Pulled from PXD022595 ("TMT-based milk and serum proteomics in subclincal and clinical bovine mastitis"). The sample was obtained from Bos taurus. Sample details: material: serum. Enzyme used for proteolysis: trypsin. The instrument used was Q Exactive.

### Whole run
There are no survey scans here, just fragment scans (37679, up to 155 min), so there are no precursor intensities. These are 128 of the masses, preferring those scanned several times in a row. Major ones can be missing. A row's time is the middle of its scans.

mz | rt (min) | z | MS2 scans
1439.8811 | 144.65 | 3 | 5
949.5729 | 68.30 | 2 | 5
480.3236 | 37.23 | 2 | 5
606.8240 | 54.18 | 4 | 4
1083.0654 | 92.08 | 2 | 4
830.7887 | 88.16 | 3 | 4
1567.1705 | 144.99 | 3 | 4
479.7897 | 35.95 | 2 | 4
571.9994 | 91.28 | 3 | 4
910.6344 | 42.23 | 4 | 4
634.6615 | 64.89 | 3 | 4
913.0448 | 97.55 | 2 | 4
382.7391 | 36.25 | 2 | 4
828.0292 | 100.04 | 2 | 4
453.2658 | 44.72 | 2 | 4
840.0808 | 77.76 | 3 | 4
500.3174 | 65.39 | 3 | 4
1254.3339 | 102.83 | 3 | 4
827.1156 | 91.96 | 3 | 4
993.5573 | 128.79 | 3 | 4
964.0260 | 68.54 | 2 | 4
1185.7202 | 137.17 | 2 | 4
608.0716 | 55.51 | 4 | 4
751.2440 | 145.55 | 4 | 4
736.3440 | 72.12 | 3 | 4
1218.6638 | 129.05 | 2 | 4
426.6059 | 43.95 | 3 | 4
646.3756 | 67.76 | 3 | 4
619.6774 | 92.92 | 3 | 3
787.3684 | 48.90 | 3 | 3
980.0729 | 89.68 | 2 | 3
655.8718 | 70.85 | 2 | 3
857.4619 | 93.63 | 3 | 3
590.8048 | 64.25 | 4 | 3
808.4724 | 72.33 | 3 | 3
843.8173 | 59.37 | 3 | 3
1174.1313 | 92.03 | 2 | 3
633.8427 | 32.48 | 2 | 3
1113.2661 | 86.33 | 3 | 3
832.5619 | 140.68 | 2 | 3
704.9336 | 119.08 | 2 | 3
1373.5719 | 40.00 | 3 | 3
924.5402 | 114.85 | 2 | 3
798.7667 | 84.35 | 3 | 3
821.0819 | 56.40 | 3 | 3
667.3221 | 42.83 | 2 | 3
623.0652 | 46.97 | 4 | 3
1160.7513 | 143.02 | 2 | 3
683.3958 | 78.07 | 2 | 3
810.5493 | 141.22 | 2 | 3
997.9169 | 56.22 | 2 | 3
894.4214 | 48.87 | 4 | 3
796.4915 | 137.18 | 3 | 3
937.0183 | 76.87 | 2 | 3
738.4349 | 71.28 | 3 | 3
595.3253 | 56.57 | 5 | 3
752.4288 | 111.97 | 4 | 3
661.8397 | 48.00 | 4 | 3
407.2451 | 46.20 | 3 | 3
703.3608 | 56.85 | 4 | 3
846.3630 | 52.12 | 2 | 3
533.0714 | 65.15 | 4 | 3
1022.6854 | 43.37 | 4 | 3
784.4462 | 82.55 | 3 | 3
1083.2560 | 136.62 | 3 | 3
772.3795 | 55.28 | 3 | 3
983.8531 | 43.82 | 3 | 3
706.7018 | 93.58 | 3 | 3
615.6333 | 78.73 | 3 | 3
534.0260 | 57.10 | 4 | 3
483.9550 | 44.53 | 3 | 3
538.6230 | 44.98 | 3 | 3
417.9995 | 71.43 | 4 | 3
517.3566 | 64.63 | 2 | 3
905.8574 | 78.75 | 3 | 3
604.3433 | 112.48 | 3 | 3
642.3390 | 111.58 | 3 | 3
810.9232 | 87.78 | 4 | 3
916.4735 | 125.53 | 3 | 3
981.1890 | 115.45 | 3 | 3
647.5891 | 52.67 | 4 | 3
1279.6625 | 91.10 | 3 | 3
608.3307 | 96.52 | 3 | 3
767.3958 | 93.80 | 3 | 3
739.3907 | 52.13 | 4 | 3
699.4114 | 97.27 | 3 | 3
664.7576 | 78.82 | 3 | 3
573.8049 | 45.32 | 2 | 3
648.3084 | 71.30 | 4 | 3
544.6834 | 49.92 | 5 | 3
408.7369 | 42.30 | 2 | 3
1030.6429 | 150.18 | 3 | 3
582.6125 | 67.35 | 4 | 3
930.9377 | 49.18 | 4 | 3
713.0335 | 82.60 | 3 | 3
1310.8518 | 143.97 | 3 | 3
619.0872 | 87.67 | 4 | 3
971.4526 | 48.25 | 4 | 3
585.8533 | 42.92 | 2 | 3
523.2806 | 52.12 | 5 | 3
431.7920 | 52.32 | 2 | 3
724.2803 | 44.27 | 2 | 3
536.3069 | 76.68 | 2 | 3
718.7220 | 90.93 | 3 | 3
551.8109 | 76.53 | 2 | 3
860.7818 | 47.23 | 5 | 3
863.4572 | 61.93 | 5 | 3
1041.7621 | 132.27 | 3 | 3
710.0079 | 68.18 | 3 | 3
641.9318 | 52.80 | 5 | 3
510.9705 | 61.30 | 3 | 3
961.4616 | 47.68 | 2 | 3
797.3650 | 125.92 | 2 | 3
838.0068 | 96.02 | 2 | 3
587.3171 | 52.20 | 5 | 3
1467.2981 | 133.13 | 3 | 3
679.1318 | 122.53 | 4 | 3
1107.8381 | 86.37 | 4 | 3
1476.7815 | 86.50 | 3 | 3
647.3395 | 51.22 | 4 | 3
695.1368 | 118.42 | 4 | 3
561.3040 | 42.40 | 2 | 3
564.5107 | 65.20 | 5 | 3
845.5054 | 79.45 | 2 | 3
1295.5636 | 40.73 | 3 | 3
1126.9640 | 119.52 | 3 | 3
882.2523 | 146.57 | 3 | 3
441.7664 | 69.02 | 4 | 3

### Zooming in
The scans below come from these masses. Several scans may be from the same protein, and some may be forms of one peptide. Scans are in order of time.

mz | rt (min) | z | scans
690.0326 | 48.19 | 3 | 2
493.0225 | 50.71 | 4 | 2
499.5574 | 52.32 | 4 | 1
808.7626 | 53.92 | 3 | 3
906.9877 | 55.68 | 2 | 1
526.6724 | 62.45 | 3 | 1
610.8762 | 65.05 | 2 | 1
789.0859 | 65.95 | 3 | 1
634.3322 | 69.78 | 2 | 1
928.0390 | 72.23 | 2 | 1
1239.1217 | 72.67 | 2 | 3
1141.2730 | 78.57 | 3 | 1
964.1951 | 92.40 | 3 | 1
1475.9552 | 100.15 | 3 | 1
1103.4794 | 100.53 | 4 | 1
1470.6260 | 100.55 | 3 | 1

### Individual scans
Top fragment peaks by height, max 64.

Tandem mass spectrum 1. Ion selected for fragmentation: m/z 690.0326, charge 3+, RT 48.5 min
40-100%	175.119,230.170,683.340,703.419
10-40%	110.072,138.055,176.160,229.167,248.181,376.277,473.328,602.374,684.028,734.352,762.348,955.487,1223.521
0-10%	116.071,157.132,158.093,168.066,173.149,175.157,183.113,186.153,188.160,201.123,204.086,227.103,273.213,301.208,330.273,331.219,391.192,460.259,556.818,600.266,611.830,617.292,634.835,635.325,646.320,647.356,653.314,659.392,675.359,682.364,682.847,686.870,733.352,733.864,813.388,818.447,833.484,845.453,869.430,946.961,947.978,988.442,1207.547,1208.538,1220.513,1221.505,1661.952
Peak assignments: [(230.170, "cleaved tag"), (331.219, "b(1)+"), (376.277, "y(1)+"), (460.259, "b(2)+"), (602.374, "y(3)+"), (646.320, "b(4)+"), (683.340, "b(8)++"), (684.028, "p-H2O+++"), (703.419, "y(4)+"), (733.352, "b(5)+"), (733.864, "b(9)++"), (818.447, "y(5)+")]
First choice: [TMT6plex]-TEGESC[Carbamidomethyl]K[TMT6plex]N[Deamidated]TPEK[TMT6plex]
Estimated confidence: 0.98

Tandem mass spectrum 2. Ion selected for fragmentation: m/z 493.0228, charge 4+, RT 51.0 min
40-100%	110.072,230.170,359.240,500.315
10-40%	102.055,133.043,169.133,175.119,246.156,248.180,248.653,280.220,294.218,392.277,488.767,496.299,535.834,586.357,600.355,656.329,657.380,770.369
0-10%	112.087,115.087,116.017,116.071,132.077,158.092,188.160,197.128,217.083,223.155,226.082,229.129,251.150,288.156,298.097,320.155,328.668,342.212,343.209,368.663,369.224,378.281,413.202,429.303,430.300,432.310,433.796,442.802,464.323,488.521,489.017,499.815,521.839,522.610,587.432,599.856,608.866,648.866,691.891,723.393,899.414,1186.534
Peak assignments: [(102.055, "imm E"), (110.072, "imm H"), (112.087, "imm R-NH3"), (133.043, "imm C(cam)"), (158.092, "y(1)-NH3+"), (169.133, "int. PV-CO"), (175.119, "y(1)+"), (197.128, "int. PV"), (217.083, "int. TD"), (223.155, "int. HL-CO"), (229.129, "y(2)-NH3+"), (230.170, "cleaved tag"), (246.156, "y(2)+"), (248.653, "y(4)++"), (251.150, "int. HL"), (294.218, "b(1)++"), (298.097, "int. C[Carbamidomethyl]H"), (320.155, "y(5)-NH3++"), (328.668, "y(5)++"), (342.212, "y(3)-NH3+"), (359.240, "y(3)+"), (392.277, "b(3)++"), (413.202, "int. PVTD"), (433.796, "b(4)-H2O++"), (442.802, "b(4)++"), (488.521, "p-H2O++++"), (488.767, "p-NH3++++"), (489.017, "p-NH3++++ iso1"), (496.299, "y(4)+"), (500.315, "b(5)++"), (535.834, "b(6)++"), (587.432, "b(1)+"), (600.355, "b(7)++"), (648.866, "b(8)-NH3++"), (656.329, "y(5)+"), (657.380, "b(8)++"), (770.369, "y(6)+"), (899.414, "y(7)+"), (1186.534, "y(10)+")]
First choice: [TMT6plex]-K[TMT6plex]PVTDAENC[Carbamidomethyl]HLAR
Estimated confidence: 0.99

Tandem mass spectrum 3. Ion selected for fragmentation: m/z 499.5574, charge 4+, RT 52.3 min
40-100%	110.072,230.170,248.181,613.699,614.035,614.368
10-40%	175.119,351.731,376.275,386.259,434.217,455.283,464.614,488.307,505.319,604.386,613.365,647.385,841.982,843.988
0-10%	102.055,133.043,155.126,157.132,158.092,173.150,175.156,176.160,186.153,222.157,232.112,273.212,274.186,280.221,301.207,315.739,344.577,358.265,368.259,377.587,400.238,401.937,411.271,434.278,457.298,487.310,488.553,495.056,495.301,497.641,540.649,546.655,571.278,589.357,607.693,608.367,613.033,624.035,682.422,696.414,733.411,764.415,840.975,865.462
Peak assignments: [(102.055, "imm E"), (133.043, "imm C(cam)"), (230.170, "cleaved tag"), (351.731, "b(2)++"), (358.265, "y(1)-H2O+"), (376.275, "y(1)+"), (377.587, "b(4)+++"), (411.271, "b(5)+++"), (464.614, "b(6)+++"), (487.310, "y(2)-H2O+"), (495.056, "p-H2O++++"), (495.301, "p-NH3++++"), (497.641, "b(7)+++"), (505.319, "y(2)+"), (540.649, "b(8)+++"), (604.386, "y(3)+"), (647.385, "y(7)++"), (696.414, "b(6)++"), (764.415, "y(4)+"), (865.462, "y(5)+")]
First choice: [TMT6plex]-K[TMT6plex]DK[TMT6plex]ATC[Carbamidomethyl]VEK[TMT6plex]
Estimated confidence: 0.99

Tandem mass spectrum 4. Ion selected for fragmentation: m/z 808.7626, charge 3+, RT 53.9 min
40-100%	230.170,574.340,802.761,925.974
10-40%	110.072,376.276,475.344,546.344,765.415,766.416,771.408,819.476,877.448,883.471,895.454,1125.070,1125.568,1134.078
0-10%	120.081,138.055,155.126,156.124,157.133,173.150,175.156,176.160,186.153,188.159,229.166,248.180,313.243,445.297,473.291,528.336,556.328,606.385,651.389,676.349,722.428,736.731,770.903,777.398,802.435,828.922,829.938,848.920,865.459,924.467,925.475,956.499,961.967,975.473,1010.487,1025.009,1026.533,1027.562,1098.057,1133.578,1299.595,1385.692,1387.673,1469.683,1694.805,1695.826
Peak assignments: [(230.170, "cleaved tag"), (376.276, "y(1)+"), (445.297, "int. SK[TMT6plex]"), (473.291, "int. K[TMT6plex]D"), (475.344, "y(2)+"), (546.344, "a(3)+"), (556.328, "b(3)-H2O+"), (574.340, "b(3)+"), (606.385, "y(3)+"), (765.415, "b(10)++"), (766.416, "y(4)+"), (771.408, "y(9)++"), (802.761, "p-H2O+++"), (828.922, "y(10)++"), (829.938, "b(11)++"), (865.459, "b(6)-H2O+"), (877.448, "y(11)++"), (883.471, "b(6)+"), (895.454, "y(5)+"), (925.974, "y(12)++"), (975.473, "b(13)++"), (1010.487, "y(6)+"), (1025.009, "b(14)++")]
First choice: ESK[TMT6plex]PPDSSK[TMT6plex]DEC[Carbamidomethyl]MVK[TMT6plex]
Estimated confidence: 0.99

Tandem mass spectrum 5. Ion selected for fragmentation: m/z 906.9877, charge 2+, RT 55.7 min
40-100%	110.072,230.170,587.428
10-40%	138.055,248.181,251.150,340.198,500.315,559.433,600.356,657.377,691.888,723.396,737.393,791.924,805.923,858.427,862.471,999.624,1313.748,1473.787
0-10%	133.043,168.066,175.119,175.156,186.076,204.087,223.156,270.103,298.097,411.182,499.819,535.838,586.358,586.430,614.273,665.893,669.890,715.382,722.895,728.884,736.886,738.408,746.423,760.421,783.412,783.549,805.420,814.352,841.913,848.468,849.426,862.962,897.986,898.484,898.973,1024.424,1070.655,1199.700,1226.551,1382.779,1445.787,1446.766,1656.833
Against scan 2, this peptide measures about 156.10 Da lighter. Shared peaks include that scan's b(1)+, b(6)++, b(7)++ and b(8)++. Moved by the same mass: scan 2's y(4)+ to 340.198 (y(3)+ here), y(6)+ to 614.273 (y(5)+ here).
Peak assignments: [(110.072, "imm H"), (133.043, "imm C(cam)"), (223.156, "int. HL-CO"), (230.170, "cleaved tag"), (251.150, "int. HL"), (270.103, "int. C[Carbamidomethyl]H-CO"), (298.097, "int. C[Carbamidomethyl]H"), (340.198, "y(3)+"), (411.182, "int. C[Carbamidomethyl]HL"), (535.838, "b(6)++"), (559.433, "a(1)+"), (587.428, "b(1)+"), (600.356, "b(7)++"), (614.273, "y(5)+"), (657.377, "b(8)++"), (728.884, "b(9)-NH3++"), (737.393, "b(9)++"), (783.549, "b(3)+"), (805.923, "b(10)++"), (814.352, "y(7)+"), (862.471, "b(11)++"), (897.986, "p-H2O++"), (898.484, "p-H2O++ iso1"), (999.624, "b(5)+"), (1070.655, "b(6)+"), (1199.700, "b(7)+"), (1226.551, "y(11)+"), (1313.748, "b(8)+"), (1445.787, "a(9)+"), (1473.787, "b(9)+")]
First choice: [TMT6plex]-K[TMT6plex]PVTDAENC[Carbamidomethyl]HLA
Estimated confidence: 0.99

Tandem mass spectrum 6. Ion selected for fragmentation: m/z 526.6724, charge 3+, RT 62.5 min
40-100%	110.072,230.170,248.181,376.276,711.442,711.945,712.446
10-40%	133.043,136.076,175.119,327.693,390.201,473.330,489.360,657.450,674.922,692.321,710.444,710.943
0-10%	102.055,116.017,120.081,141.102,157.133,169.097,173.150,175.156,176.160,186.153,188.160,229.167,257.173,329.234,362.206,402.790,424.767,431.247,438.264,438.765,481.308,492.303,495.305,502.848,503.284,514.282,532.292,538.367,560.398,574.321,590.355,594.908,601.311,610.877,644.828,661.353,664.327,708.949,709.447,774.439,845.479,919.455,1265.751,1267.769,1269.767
Peak assignments: [(133.043, "imm C(cam)"), (230.170, "cleaved tag"), (362.206, "a(1)+"), (376.276, "y(1)+"), (390.201, "b(1)+"), (402.790, "y(3)++"), (502.848, "y(5)++"), (503.284, "b(2)+"), (538.367, "y(6)++"), (574.321, "b(3)+"), (594.908, "y(7)++"), (661.353, "b(4)+"), (774.439, "b(5)+"), (845.479, "b(6)+")]
First choice: [TMT6plex]-C[Carbamidomethyl]LASIAK[TMT6plex]K[TMT6plex]
Estimated confidence: 0.99

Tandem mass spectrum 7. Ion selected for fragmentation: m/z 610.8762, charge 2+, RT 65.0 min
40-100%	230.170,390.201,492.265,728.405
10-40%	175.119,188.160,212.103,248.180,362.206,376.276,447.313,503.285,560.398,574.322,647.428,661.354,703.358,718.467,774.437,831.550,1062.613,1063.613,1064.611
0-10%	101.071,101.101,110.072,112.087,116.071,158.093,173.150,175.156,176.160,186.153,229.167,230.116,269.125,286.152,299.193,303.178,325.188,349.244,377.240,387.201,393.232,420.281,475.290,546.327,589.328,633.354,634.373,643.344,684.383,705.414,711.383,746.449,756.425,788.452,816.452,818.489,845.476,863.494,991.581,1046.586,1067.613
Against scan 6, the neutral mass is about 357.26 Da lighter. Recurring here: that scan's b(1)+, b(2)+, b(3)+, b(4)+, b(5)+, b(6)+ and y(1)+.
Peak assignments: [(230.170, "cleaved tag"), (362.206, "a(1)+"), (376.276, "y(1)+"), (390.201, "b(1)+"), (447.313, "y(2)+"), (475.290, "a(2)+"), (503.285, "b(2)+"), (546.327, "a(3)+"), (560.398, "y(3)+"), (574.322, "b(3)+"), (643.344, "b(4)-H2O+"), (647.428, "y(4)+"), (661.354, "b(4)+"), (718.467, "y(5)+"), (746.449, "a(5)+"), (756.425, "b(5)-H2O+"), (774.437, "b(5)+"), (831.550, "y(6)+"), (845.476, "b(6)+")]
First choice: [TMT6plex]-C[Carbamidomethyl]LASIAK[TMT6plex]
Estimated confidence: 0.99

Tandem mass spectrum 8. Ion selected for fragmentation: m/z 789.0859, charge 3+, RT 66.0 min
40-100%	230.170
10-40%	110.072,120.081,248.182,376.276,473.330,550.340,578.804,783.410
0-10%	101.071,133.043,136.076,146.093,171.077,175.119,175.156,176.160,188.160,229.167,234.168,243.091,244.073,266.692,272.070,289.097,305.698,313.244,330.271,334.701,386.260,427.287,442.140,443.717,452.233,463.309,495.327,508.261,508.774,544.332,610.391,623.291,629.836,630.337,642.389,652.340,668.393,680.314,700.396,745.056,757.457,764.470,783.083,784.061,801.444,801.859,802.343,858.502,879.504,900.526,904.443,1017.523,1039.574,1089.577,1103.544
Peak assignments: [(101.071, "a(1)+"), (110.072, "imm H"), (120.081, "imm F"), (133.043, "imm C(cam)"), (230.170, "cleaved tag"), (272.070, "b(2)-NH3+"), (289.097, "b(2)+"), (305.698, "y(3)++"), (452.233, "b(6)-H2O++"), (473.330, "y(2)+"), (508.774, "b(7)-H2O++"), (610.391, "y(3)+"), (629.836, "b(9)-H2O++"), (630.337, "b(9)-H2O++ iso1"), (642.389, "int. FHK[TMT6plex]"), (757.457, "y(4)+"), (783.083, "p-H2O+++"), (783.410, "p-NH3+++"), (858.502, "y(5)+"), (904.443, "b(6)-NH3+"), (1017.523, "b(7)-NH3+"), (1089.577, "y(7)+")]
First choice: QC[Carbamidomethyl]STSK[TMT6plex]LLEAC[Carbamidomethyl]TFHK[TMT6plex]P
Estimated confidence: 0.90

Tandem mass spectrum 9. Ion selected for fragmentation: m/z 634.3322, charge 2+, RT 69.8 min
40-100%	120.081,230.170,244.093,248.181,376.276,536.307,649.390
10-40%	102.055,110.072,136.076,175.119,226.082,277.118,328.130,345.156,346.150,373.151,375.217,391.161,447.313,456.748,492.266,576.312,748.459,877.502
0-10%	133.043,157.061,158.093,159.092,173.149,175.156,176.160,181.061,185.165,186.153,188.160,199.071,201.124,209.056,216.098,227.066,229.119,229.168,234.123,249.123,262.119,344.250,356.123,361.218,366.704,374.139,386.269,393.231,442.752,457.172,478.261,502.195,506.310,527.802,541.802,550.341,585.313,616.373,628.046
Peak assignments: [(102.055, "a(1)+"), (120.081, "imm F"), (133.043, "imm C(cam)"), (201.124, "int. EV-CO"), (216.098, "a(2)+"), (226.082, "b(2)-H2O+"), (227.066, "b(2)-NH3+"), (229.119, "int. EV"), (230.170, "cleaved tag"), (234.123, "int. NF-CO"), (244.093, "b(2)+"), (249.123, "int. FE-CO"), (262.119, "int. NF"), (277.118, "int. FE"), (373.151, "b(3)-H2O+"), (374.139, "b(3)-NH3+"), (376.276, "y(1)+"), (391.161, "b(3)+"), (502.195, "b(4)-H2O+"), (536.307, "y(2)+"), (649.390, "y(3)+"), (748.459, "y(4)+"), (877.502, "y(5)+")]
First choice: ENFEVLC[Carbamidomethyl]K[TMT6plex]
Estimated confidence: 0.99

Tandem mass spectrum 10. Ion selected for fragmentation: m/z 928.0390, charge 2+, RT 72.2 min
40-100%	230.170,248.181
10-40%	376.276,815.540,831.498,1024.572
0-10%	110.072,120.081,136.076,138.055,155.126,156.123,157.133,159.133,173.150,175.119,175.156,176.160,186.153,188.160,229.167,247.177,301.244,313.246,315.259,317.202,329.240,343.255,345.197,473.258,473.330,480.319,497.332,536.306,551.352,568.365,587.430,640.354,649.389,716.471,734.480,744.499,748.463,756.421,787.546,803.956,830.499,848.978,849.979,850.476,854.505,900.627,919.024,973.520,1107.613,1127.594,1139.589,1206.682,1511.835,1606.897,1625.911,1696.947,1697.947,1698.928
Relative to scan 9, the neutral mass is about 587.41 Da heavier. The peaks in common include scan 9's y(1)+, y(2)+, y(3)+ and y(4)+. Shifted by that mass: that scan's b(2)+ to 831.498 (b(3)+ here).
Peak assignments: [(120.081, "imm F"), (230.170, "cleaved tag"), (376.276, "y(1)+"), (536.306, "y(2)+"), (587.430, "b(1)+"), (649.389, "y(3)+"), (716.471, "b(2)+"), (748.463, "y(4)+"), (831.498, "b(3)+"), (919.024, "p-H2O++"), (1024.572, "y(6)+"), (1107.613, "b(5)+"), (1139.589, "y(7)+"), (1206.682, "b(6)+")]
First choice: [TMT6plex]-K[TMT6plex]EN[Deamidated]FEVLC[Carbamidomethyl]K[TMT6plex]
Estimated confidence: 0.99

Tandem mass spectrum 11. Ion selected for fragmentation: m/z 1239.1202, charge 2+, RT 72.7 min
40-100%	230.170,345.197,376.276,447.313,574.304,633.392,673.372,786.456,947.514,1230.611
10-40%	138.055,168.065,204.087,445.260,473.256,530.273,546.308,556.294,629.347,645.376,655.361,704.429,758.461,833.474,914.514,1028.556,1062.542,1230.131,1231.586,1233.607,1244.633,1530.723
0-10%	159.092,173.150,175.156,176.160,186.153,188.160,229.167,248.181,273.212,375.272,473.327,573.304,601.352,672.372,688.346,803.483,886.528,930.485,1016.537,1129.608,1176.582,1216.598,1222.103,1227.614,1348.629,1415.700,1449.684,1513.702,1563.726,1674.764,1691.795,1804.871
Peak assignments: [(159.092, "imm W"), (230.170, "cleaved tag"), (345.197, "b(1)+"), (376.276, "y(1)+"), (445.260, "a(2)+"), (447.313, "y(2)+"), (473.256, "b(2)+"), (546.308, "a(3)+"), (556.294, "b(3)-H2O+"), (574.304, "b(3)+"), (633.392, "y(3)+"), (645.376, "a(4)+"), (655.361, "b(4)-H2O+"), (673.372, "b(4)+"), (704.429, "y(4)+"), (758.461, "a(5)+"), (786.456, "b(5)+"), (833.474, "y(5)+"), (914.514, "b(6)+"), (930.485, "y(6)-NH3+"), (947.514, "y(6)+"), (1028.556, "b(7)+"), (1062.542, "y(7)+"), (1129.608, "b(8)+"), (1176.582, "y(8)+"), (1227.614, "b(9)-NH3+"), (1230.611, "p-NH3++"), (1233.607, "y(9)+"), (1244.633, "b(9)+"), (1348.629, "y(10)+"), (1415.700, "b(11)+"), (1449.684, "y(11)+"), (1513.702, "b(12)-NH3+"), (1530.723, "b(12)+"), (1563.726, "y(12)+"), (1674.764, "y(13)-NH3+"), (1691.795, "y(13)+"), (1804.871, "y(14)+")]
First choice: [TMT6plex]-DQTVIQNTDGNN[Deamidated]NEAWAK[TMT6plex]
Estimated confidence: 0.99

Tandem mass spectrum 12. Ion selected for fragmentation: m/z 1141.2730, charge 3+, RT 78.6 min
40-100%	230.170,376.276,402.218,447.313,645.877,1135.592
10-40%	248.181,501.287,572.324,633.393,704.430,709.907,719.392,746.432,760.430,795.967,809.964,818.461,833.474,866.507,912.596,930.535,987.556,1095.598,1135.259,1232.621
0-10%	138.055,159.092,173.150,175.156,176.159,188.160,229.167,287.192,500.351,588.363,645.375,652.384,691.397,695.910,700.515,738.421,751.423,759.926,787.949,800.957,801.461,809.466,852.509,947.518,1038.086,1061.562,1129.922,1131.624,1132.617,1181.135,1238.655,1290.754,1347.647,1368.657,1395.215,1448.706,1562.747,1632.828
Against scan 11, this peptide measures about 944.57 Da heavier. Recurring here: that scan's y(1)+, y(2)+, y(3)+, y(4)+, y(5)+ and y(6)+.
Peak assignments: [(159.092, "imm W"), (230.170, "cleaved tag"), (287.192, "b(1)+"), (376.276, "y(1)+"), (402.218, "b(2)+"), (447.313, "y(2)+"), (501.287, "b(3)+"), (572.324, "b(4)+"), (588.363, "b(7)++"), (633.393, "y(3)+"), (645.877, "b(8)++"), (691.397, "a(5)+"), (704.430, "y(4)+"), (709.907, "b(9)++"), (719.392, "b(5)+"), (751.423, "b(10)-H2O++"), (760.430, "b(10)++"), (800.957, "b(11)-H2O++"), (801.461, "b(11)-H2O++ iso1"), (809.964, "b(11)++"), (818.461, "b(6)+"), (833.474, "y(5)+"), (866.507, "b(12)++"), (930.535, "b(13)++"), (947.518, "y(6)+"), (987.556, "b(14)++"), (1038.086, "b(15)++"), (1061.562, "y(7)+"), (1095.598, "b(16)++"), (1135.259, "p-H2O+++"), (1135.592, "p-NH3+++"), (1181.135, "b(18)++"), (1232.621, "y(9)+"), (1290.754, "b(8)+"), (1347.647, "y(10)+"), (1395.215, "b(22)++"), (1448.706, "y(11)+"), (1562.747, "y(12)+")]
First choice: [TMT6plex]-GDVAFVK[TMT6plex]DQTVIQNTDGNNNEAWAK[TMT6plex]
Estimated confidence: 0.99

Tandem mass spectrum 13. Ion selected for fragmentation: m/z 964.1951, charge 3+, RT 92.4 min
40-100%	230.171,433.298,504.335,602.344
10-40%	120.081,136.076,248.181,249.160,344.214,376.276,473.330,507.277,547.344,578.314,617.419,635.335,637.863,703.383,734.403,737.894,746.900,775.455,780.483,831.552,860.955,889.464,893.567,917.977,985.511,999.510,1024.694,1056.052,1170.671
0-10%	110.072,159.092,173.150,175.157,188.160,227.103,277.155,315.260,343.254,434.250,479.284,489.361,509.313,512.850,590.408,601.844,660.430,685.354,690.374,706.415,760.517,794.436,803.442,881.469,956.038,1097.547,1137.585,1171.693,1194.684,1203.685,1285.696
Peak assignments: [(136.076, "imm Y"), (230.171, "cleaved tag"), (249.160, "int. YL-CO"), (277.155, "int. YL"), (315.260, "a(1)+"), (343.254, "b(1)+"), (376.276, "y(1)+"), (433.298, "y(2)+"), (504.335, "y(3)+"), (509.313, "b(5)++"), (602.344, "b(7)++"), (617.419, "y(4)+"), (637.863, "b(8)++"), (703.383, "b(9)++"), (734.403, "y(12)-H2O++"), (737.894, "b(10)-H2O++"), (746.900, "b(10)++"), (780.483, "y(5)+"), (794.436, "b(11)-H2O++"), (803.442, "b(11)++"), (831.552, "b(3)+"), (860.955, "b(12)++"), (889.464, "b(13)++"), (893.567, "y(6)+"), (917.977, "b(14)++"), (999.510, "b(15)++"), (1056.052, "b(16)++"), (1137.585, "b(17)++"), (1170.671, "y(9)+"), (1203.685, "b(7)+"), (1285.696, "y(10)+")]
First choice: [TMT6plex]-IMK[TMT6plex]GEADAMSLDGGYLYIAGK[TMT6plex]
Estimated confidence: 0.99
Apparently also in the isolation window: [TMT6plex]-NYAGVFTDAGLTLK[TMT6plex], charge 2, m/z 964.55; its peaks: y(2)+ 489.361, b(2)+ 507.277, b(3)+ 578.314, y(3)+ 590.408, b(4)+ 635.335, y(5)+ 760.517, b(6)+ 881.469, b(8)+ 1097.547

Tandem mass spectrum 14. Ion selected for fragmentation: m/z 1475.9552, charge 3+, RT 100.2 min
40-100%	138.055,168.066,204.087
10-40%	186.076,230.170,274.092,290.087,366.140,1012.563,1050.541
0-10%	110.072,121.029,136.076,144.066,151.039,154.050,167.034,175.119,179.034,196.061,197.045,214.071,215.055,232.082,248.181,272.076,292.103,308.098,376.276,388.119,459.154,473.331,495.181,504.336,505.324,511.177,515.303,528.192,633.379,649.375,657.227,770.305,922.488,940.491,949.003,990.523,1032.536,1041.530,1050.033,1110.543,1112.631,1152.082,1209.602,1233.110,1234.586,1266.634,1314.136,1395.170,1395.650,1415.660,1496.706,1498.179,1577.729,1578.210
Peak assignments: [(138.055, "HexNAc fragment oxonium"), (144.066, "HexNAc fragment oxonium"), (168.066, "HexNAc-2H2O oxonium"), (186.076, "HexNAc-H2O oxonium"), (204.087, "HexNAc oxonium"), (230.170, "cleaved tag"), (274.092, "NeuAc-H2O oxonium"), (290.087, "NeuGc-H2O oxonium"), (292.103, "NeuAc oxonium"), (308.098, "NeuGc oxonium"), (366.140, "HexHexNAc oxonium"), (376.276, "y(1)+"), (505.324, "y(2)+"), (528.192, "Hex2HexNAc oxonium"), (649.375, "y(4)+"), (657.227, "HexHexNAcNeuAc oxonium"), (922.488, "y(6)+"), (949.003, "Y0++"), (1050.541, "Y1++"), (1152.082, "Y2++"), (1233.110, "Y3++"), (1266.634, "y(9)+"), (1314.136, "Y4++"), (1395.170, "Y5++")]
First choice: [TMT6plex]-N[Glycan:HexNAc4Hex5NeuAc1NeuGc2]SSLC[Carbamidomethyl]ALC[Carbamidomethyl]IGSEK[TMT6plex] selected as M+1
Estimated confidence: 0.90

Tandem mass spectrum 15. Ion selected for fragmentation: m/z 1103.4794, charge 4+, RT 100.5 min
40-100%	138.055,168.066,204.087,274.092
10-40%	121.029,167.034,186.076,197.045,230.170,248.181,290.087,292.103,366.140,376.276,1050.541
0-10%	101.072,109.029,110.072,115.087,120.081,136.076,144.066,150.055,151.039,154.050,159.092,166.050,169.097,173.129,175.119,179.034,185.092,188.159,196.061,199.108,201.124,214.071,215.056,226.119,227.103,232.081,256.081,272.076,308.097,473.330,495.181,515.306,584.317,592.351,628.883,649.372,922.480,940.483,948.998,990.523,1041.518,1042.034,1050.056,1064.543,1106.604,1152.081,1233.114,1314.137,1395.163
Peak assignments: [(138.055, "HexNAc fragment oxonium"), (144.066, "HexNAc fragment oxonium"), (168.066, "HexNAc-2H2O oxonium"), (173.129, "int. SL-CO"), (186.076, "HexNAc-H2O oxonium"), (201.124, "int. SL"), (204.087, "HexNAc oxonium"), (230.170, "cleaved tag"), (274.092, "NeuAc-H2O oxonium"), (292.103, "NeuAc oxonium"), (366.140, "HexHexNAc oxonium"), (376.276, "y(1)+"), (592.351, "y(3)+"), (649.372, "y(4)+"), (922.480, "y(6)+"), (948.998, "Y0++"), (1050.541, "Y1++"), (1106.604, "y(8)+"), (1152.081, "Y2++"), (1233.114, "Y3++"), (1314.137, "Y4++"), (1395.163, "Y5++")]
First choice: [TMT6plex]-NSSLC[Carbamidomethyl]ALC[Carbamidomethyl]IGSEK[TMT6plex] plus an N-glycan near 2514 Da; its composition is open
Estimated confidence: 0.90

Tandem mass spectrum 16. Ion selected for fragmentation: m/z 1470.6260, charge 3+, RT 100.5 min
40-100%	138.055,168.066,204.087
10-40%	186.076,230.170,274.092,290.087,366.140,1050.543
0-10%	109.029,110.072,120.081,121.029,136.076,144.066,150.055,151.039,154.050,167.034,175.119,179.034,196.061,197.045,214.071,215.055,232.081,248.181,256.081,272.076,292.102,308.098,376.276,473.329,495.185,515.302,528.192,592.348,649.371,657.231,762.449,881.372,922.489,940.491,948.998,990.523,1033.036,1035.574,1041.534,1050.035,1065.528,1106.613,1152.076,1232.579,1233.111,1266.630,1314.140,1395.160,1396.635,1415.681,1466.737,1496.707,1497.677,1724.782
Peak assignments: [(138.055, "HexNAc fragment oxonium"), (144.066, "HexNAc fragment oxonium"), (168.066, "HexNAc-2H2O oxonium"), (186.076, "HexNAc-H2O oxonium"), (204.087, "HexNAc oxonium"), (230.170, "cleaved tag"), (274.092, "NeuAc-H2O oxonium"), (290.087, "NeuGc-H2O oxonium"), (292.102, "NeuAc oxonium"), (308.098, "NeuGc oxonium"), (366.140, "HexHexNAc oxonium"), (376.276, "y(1)+"), (528.192, "Hex2HexNAc oxonium"), (592.348, "y(3)+"), (649.371, "y(4)+"), (657.231, "HexHexNAcNeuAc oxonium"), (762.449, "y(5)+"), (922.489, "y(6)+"), (948.998, "Y0++"), (1035.574, "y(7)+"), (1050.543, "Y1++"), (1106.613, "y(8)+"), (1152.076, "Y2++"), (1233.111, "Y3++"), (1266.630, "y(9)+"), (1314.140, "Y4++"), (1395.160, "Y5++"), (1466.737, "y(11)+")]
First choice: [TMT6plex]-N[Glycan:HexNAc4Hex5NeuAc2NeuGc1]SSLC[Carbamidomethyl]ALC[Carbamidomethyl]IGSEK[TMT6plex] selected as M+1
Estimated confidence: 0.90

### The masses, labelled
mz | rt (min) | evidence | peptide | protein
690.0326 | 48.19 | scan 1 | [TMT6plex]-TEGESC[Carbamidomethyl]K[TMT6plex]N[Deamidated]TPEK[TMT6plex] | TF
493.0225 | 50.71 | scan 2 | [TMT6plex]-K[TMT6plex]PVTDAENC[Carbamidomethyl]HLAR | TF
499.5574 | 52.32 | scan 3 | [TMT6plex]-K[TMT6plex]DK[TMT6plex]ATC[Carbamidomethyl]VEK[TMT6plex] | TF
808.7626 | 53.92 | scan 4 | ESK[TMT6plex]PPDSSK[TMT6plex]DEC[Carbamidomethyl]MVK[TMT6plex] | TF
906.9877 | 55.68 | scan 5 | [TMT6plex]-K[TMT6plex]PVTDAENC[Carbamidomethyl]HLA | TF
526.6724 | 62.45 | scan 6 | [TMT6plex]-C[Carbamidomethyl]LASIAK[TMT6plex]K[TMT6plex] | TF
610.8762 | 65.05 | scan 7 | [TMT6plex]-C[Carbamidomethyl]LASIAK[TMT6plex] | TF
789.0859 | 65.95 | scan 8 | QC[Carbamidomethyl]STSK[TMT6plex]LLEAC[Carbamidomethyl]TFHK[TMT6plex]P | TF
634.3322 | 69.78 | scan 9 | ENFEVLC[Carbamidomethyl]K[TMT6plex] | TF
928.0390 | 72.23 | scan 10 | [TMT6plex]-K[TMT6plex]EN[Deamidated]FEVLC[Carbamidomethyl]K[TMT6plex] | TF
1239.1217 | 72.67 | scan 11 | [TMT6plex]-DQTVIQNTDGNN[Deamidated]NEAWAK[TMT6plex] | TF
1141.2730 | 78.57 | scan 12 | [TMT6plex]-GDVAFVK[TMT6plex]DQTVIQNTDGNNNEAWAK[TMT6plex] | TF
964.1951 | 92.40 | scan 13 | [TMT6plex]-IMK[TMT6plex]GEADAMSLDGGYLYIAGK[TMT6plex] | TF
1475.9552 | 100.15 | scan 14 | [TMT6plex]-N[Glycan:HexNAc4Hex5NeuAc1NeuGc2]SSLC[Carbamidomethyl]ALC[Carbamidomethyl]IGSEK[TMT6plex] selected as M+1 | TF
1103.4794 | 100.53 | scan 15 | [TMT6plex]-NSSLC[Carbamidomethyl]ALC[Carbamidomethyl]IGSEK[TMT6plex] plus an N-glycan near 2514 Da; its composition is open | TF
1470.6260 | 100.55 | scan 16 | [TMT6plex]-N[Glycan:HexNAc4Hex5NeuAc2NeuGc1]SSLC[Carbamidomethyl]ALC[Carbamidomethyl]IGSEK[TMT6plex] selected as M+1 | TF

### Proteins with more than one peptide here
- Scans 1, 2, 3, 4, 5, 6, 7, 8, 9, 10, 11, 12, 13, 14, 15 and 16: 14 peptides of Serotransferrin (TF, Q29443). These scans cover residues 351-365, 403-423, 436-447, 514-526, 554-578, 582-590, 595-607, 617-625, 663-670 and 689-704 of its 704 residues.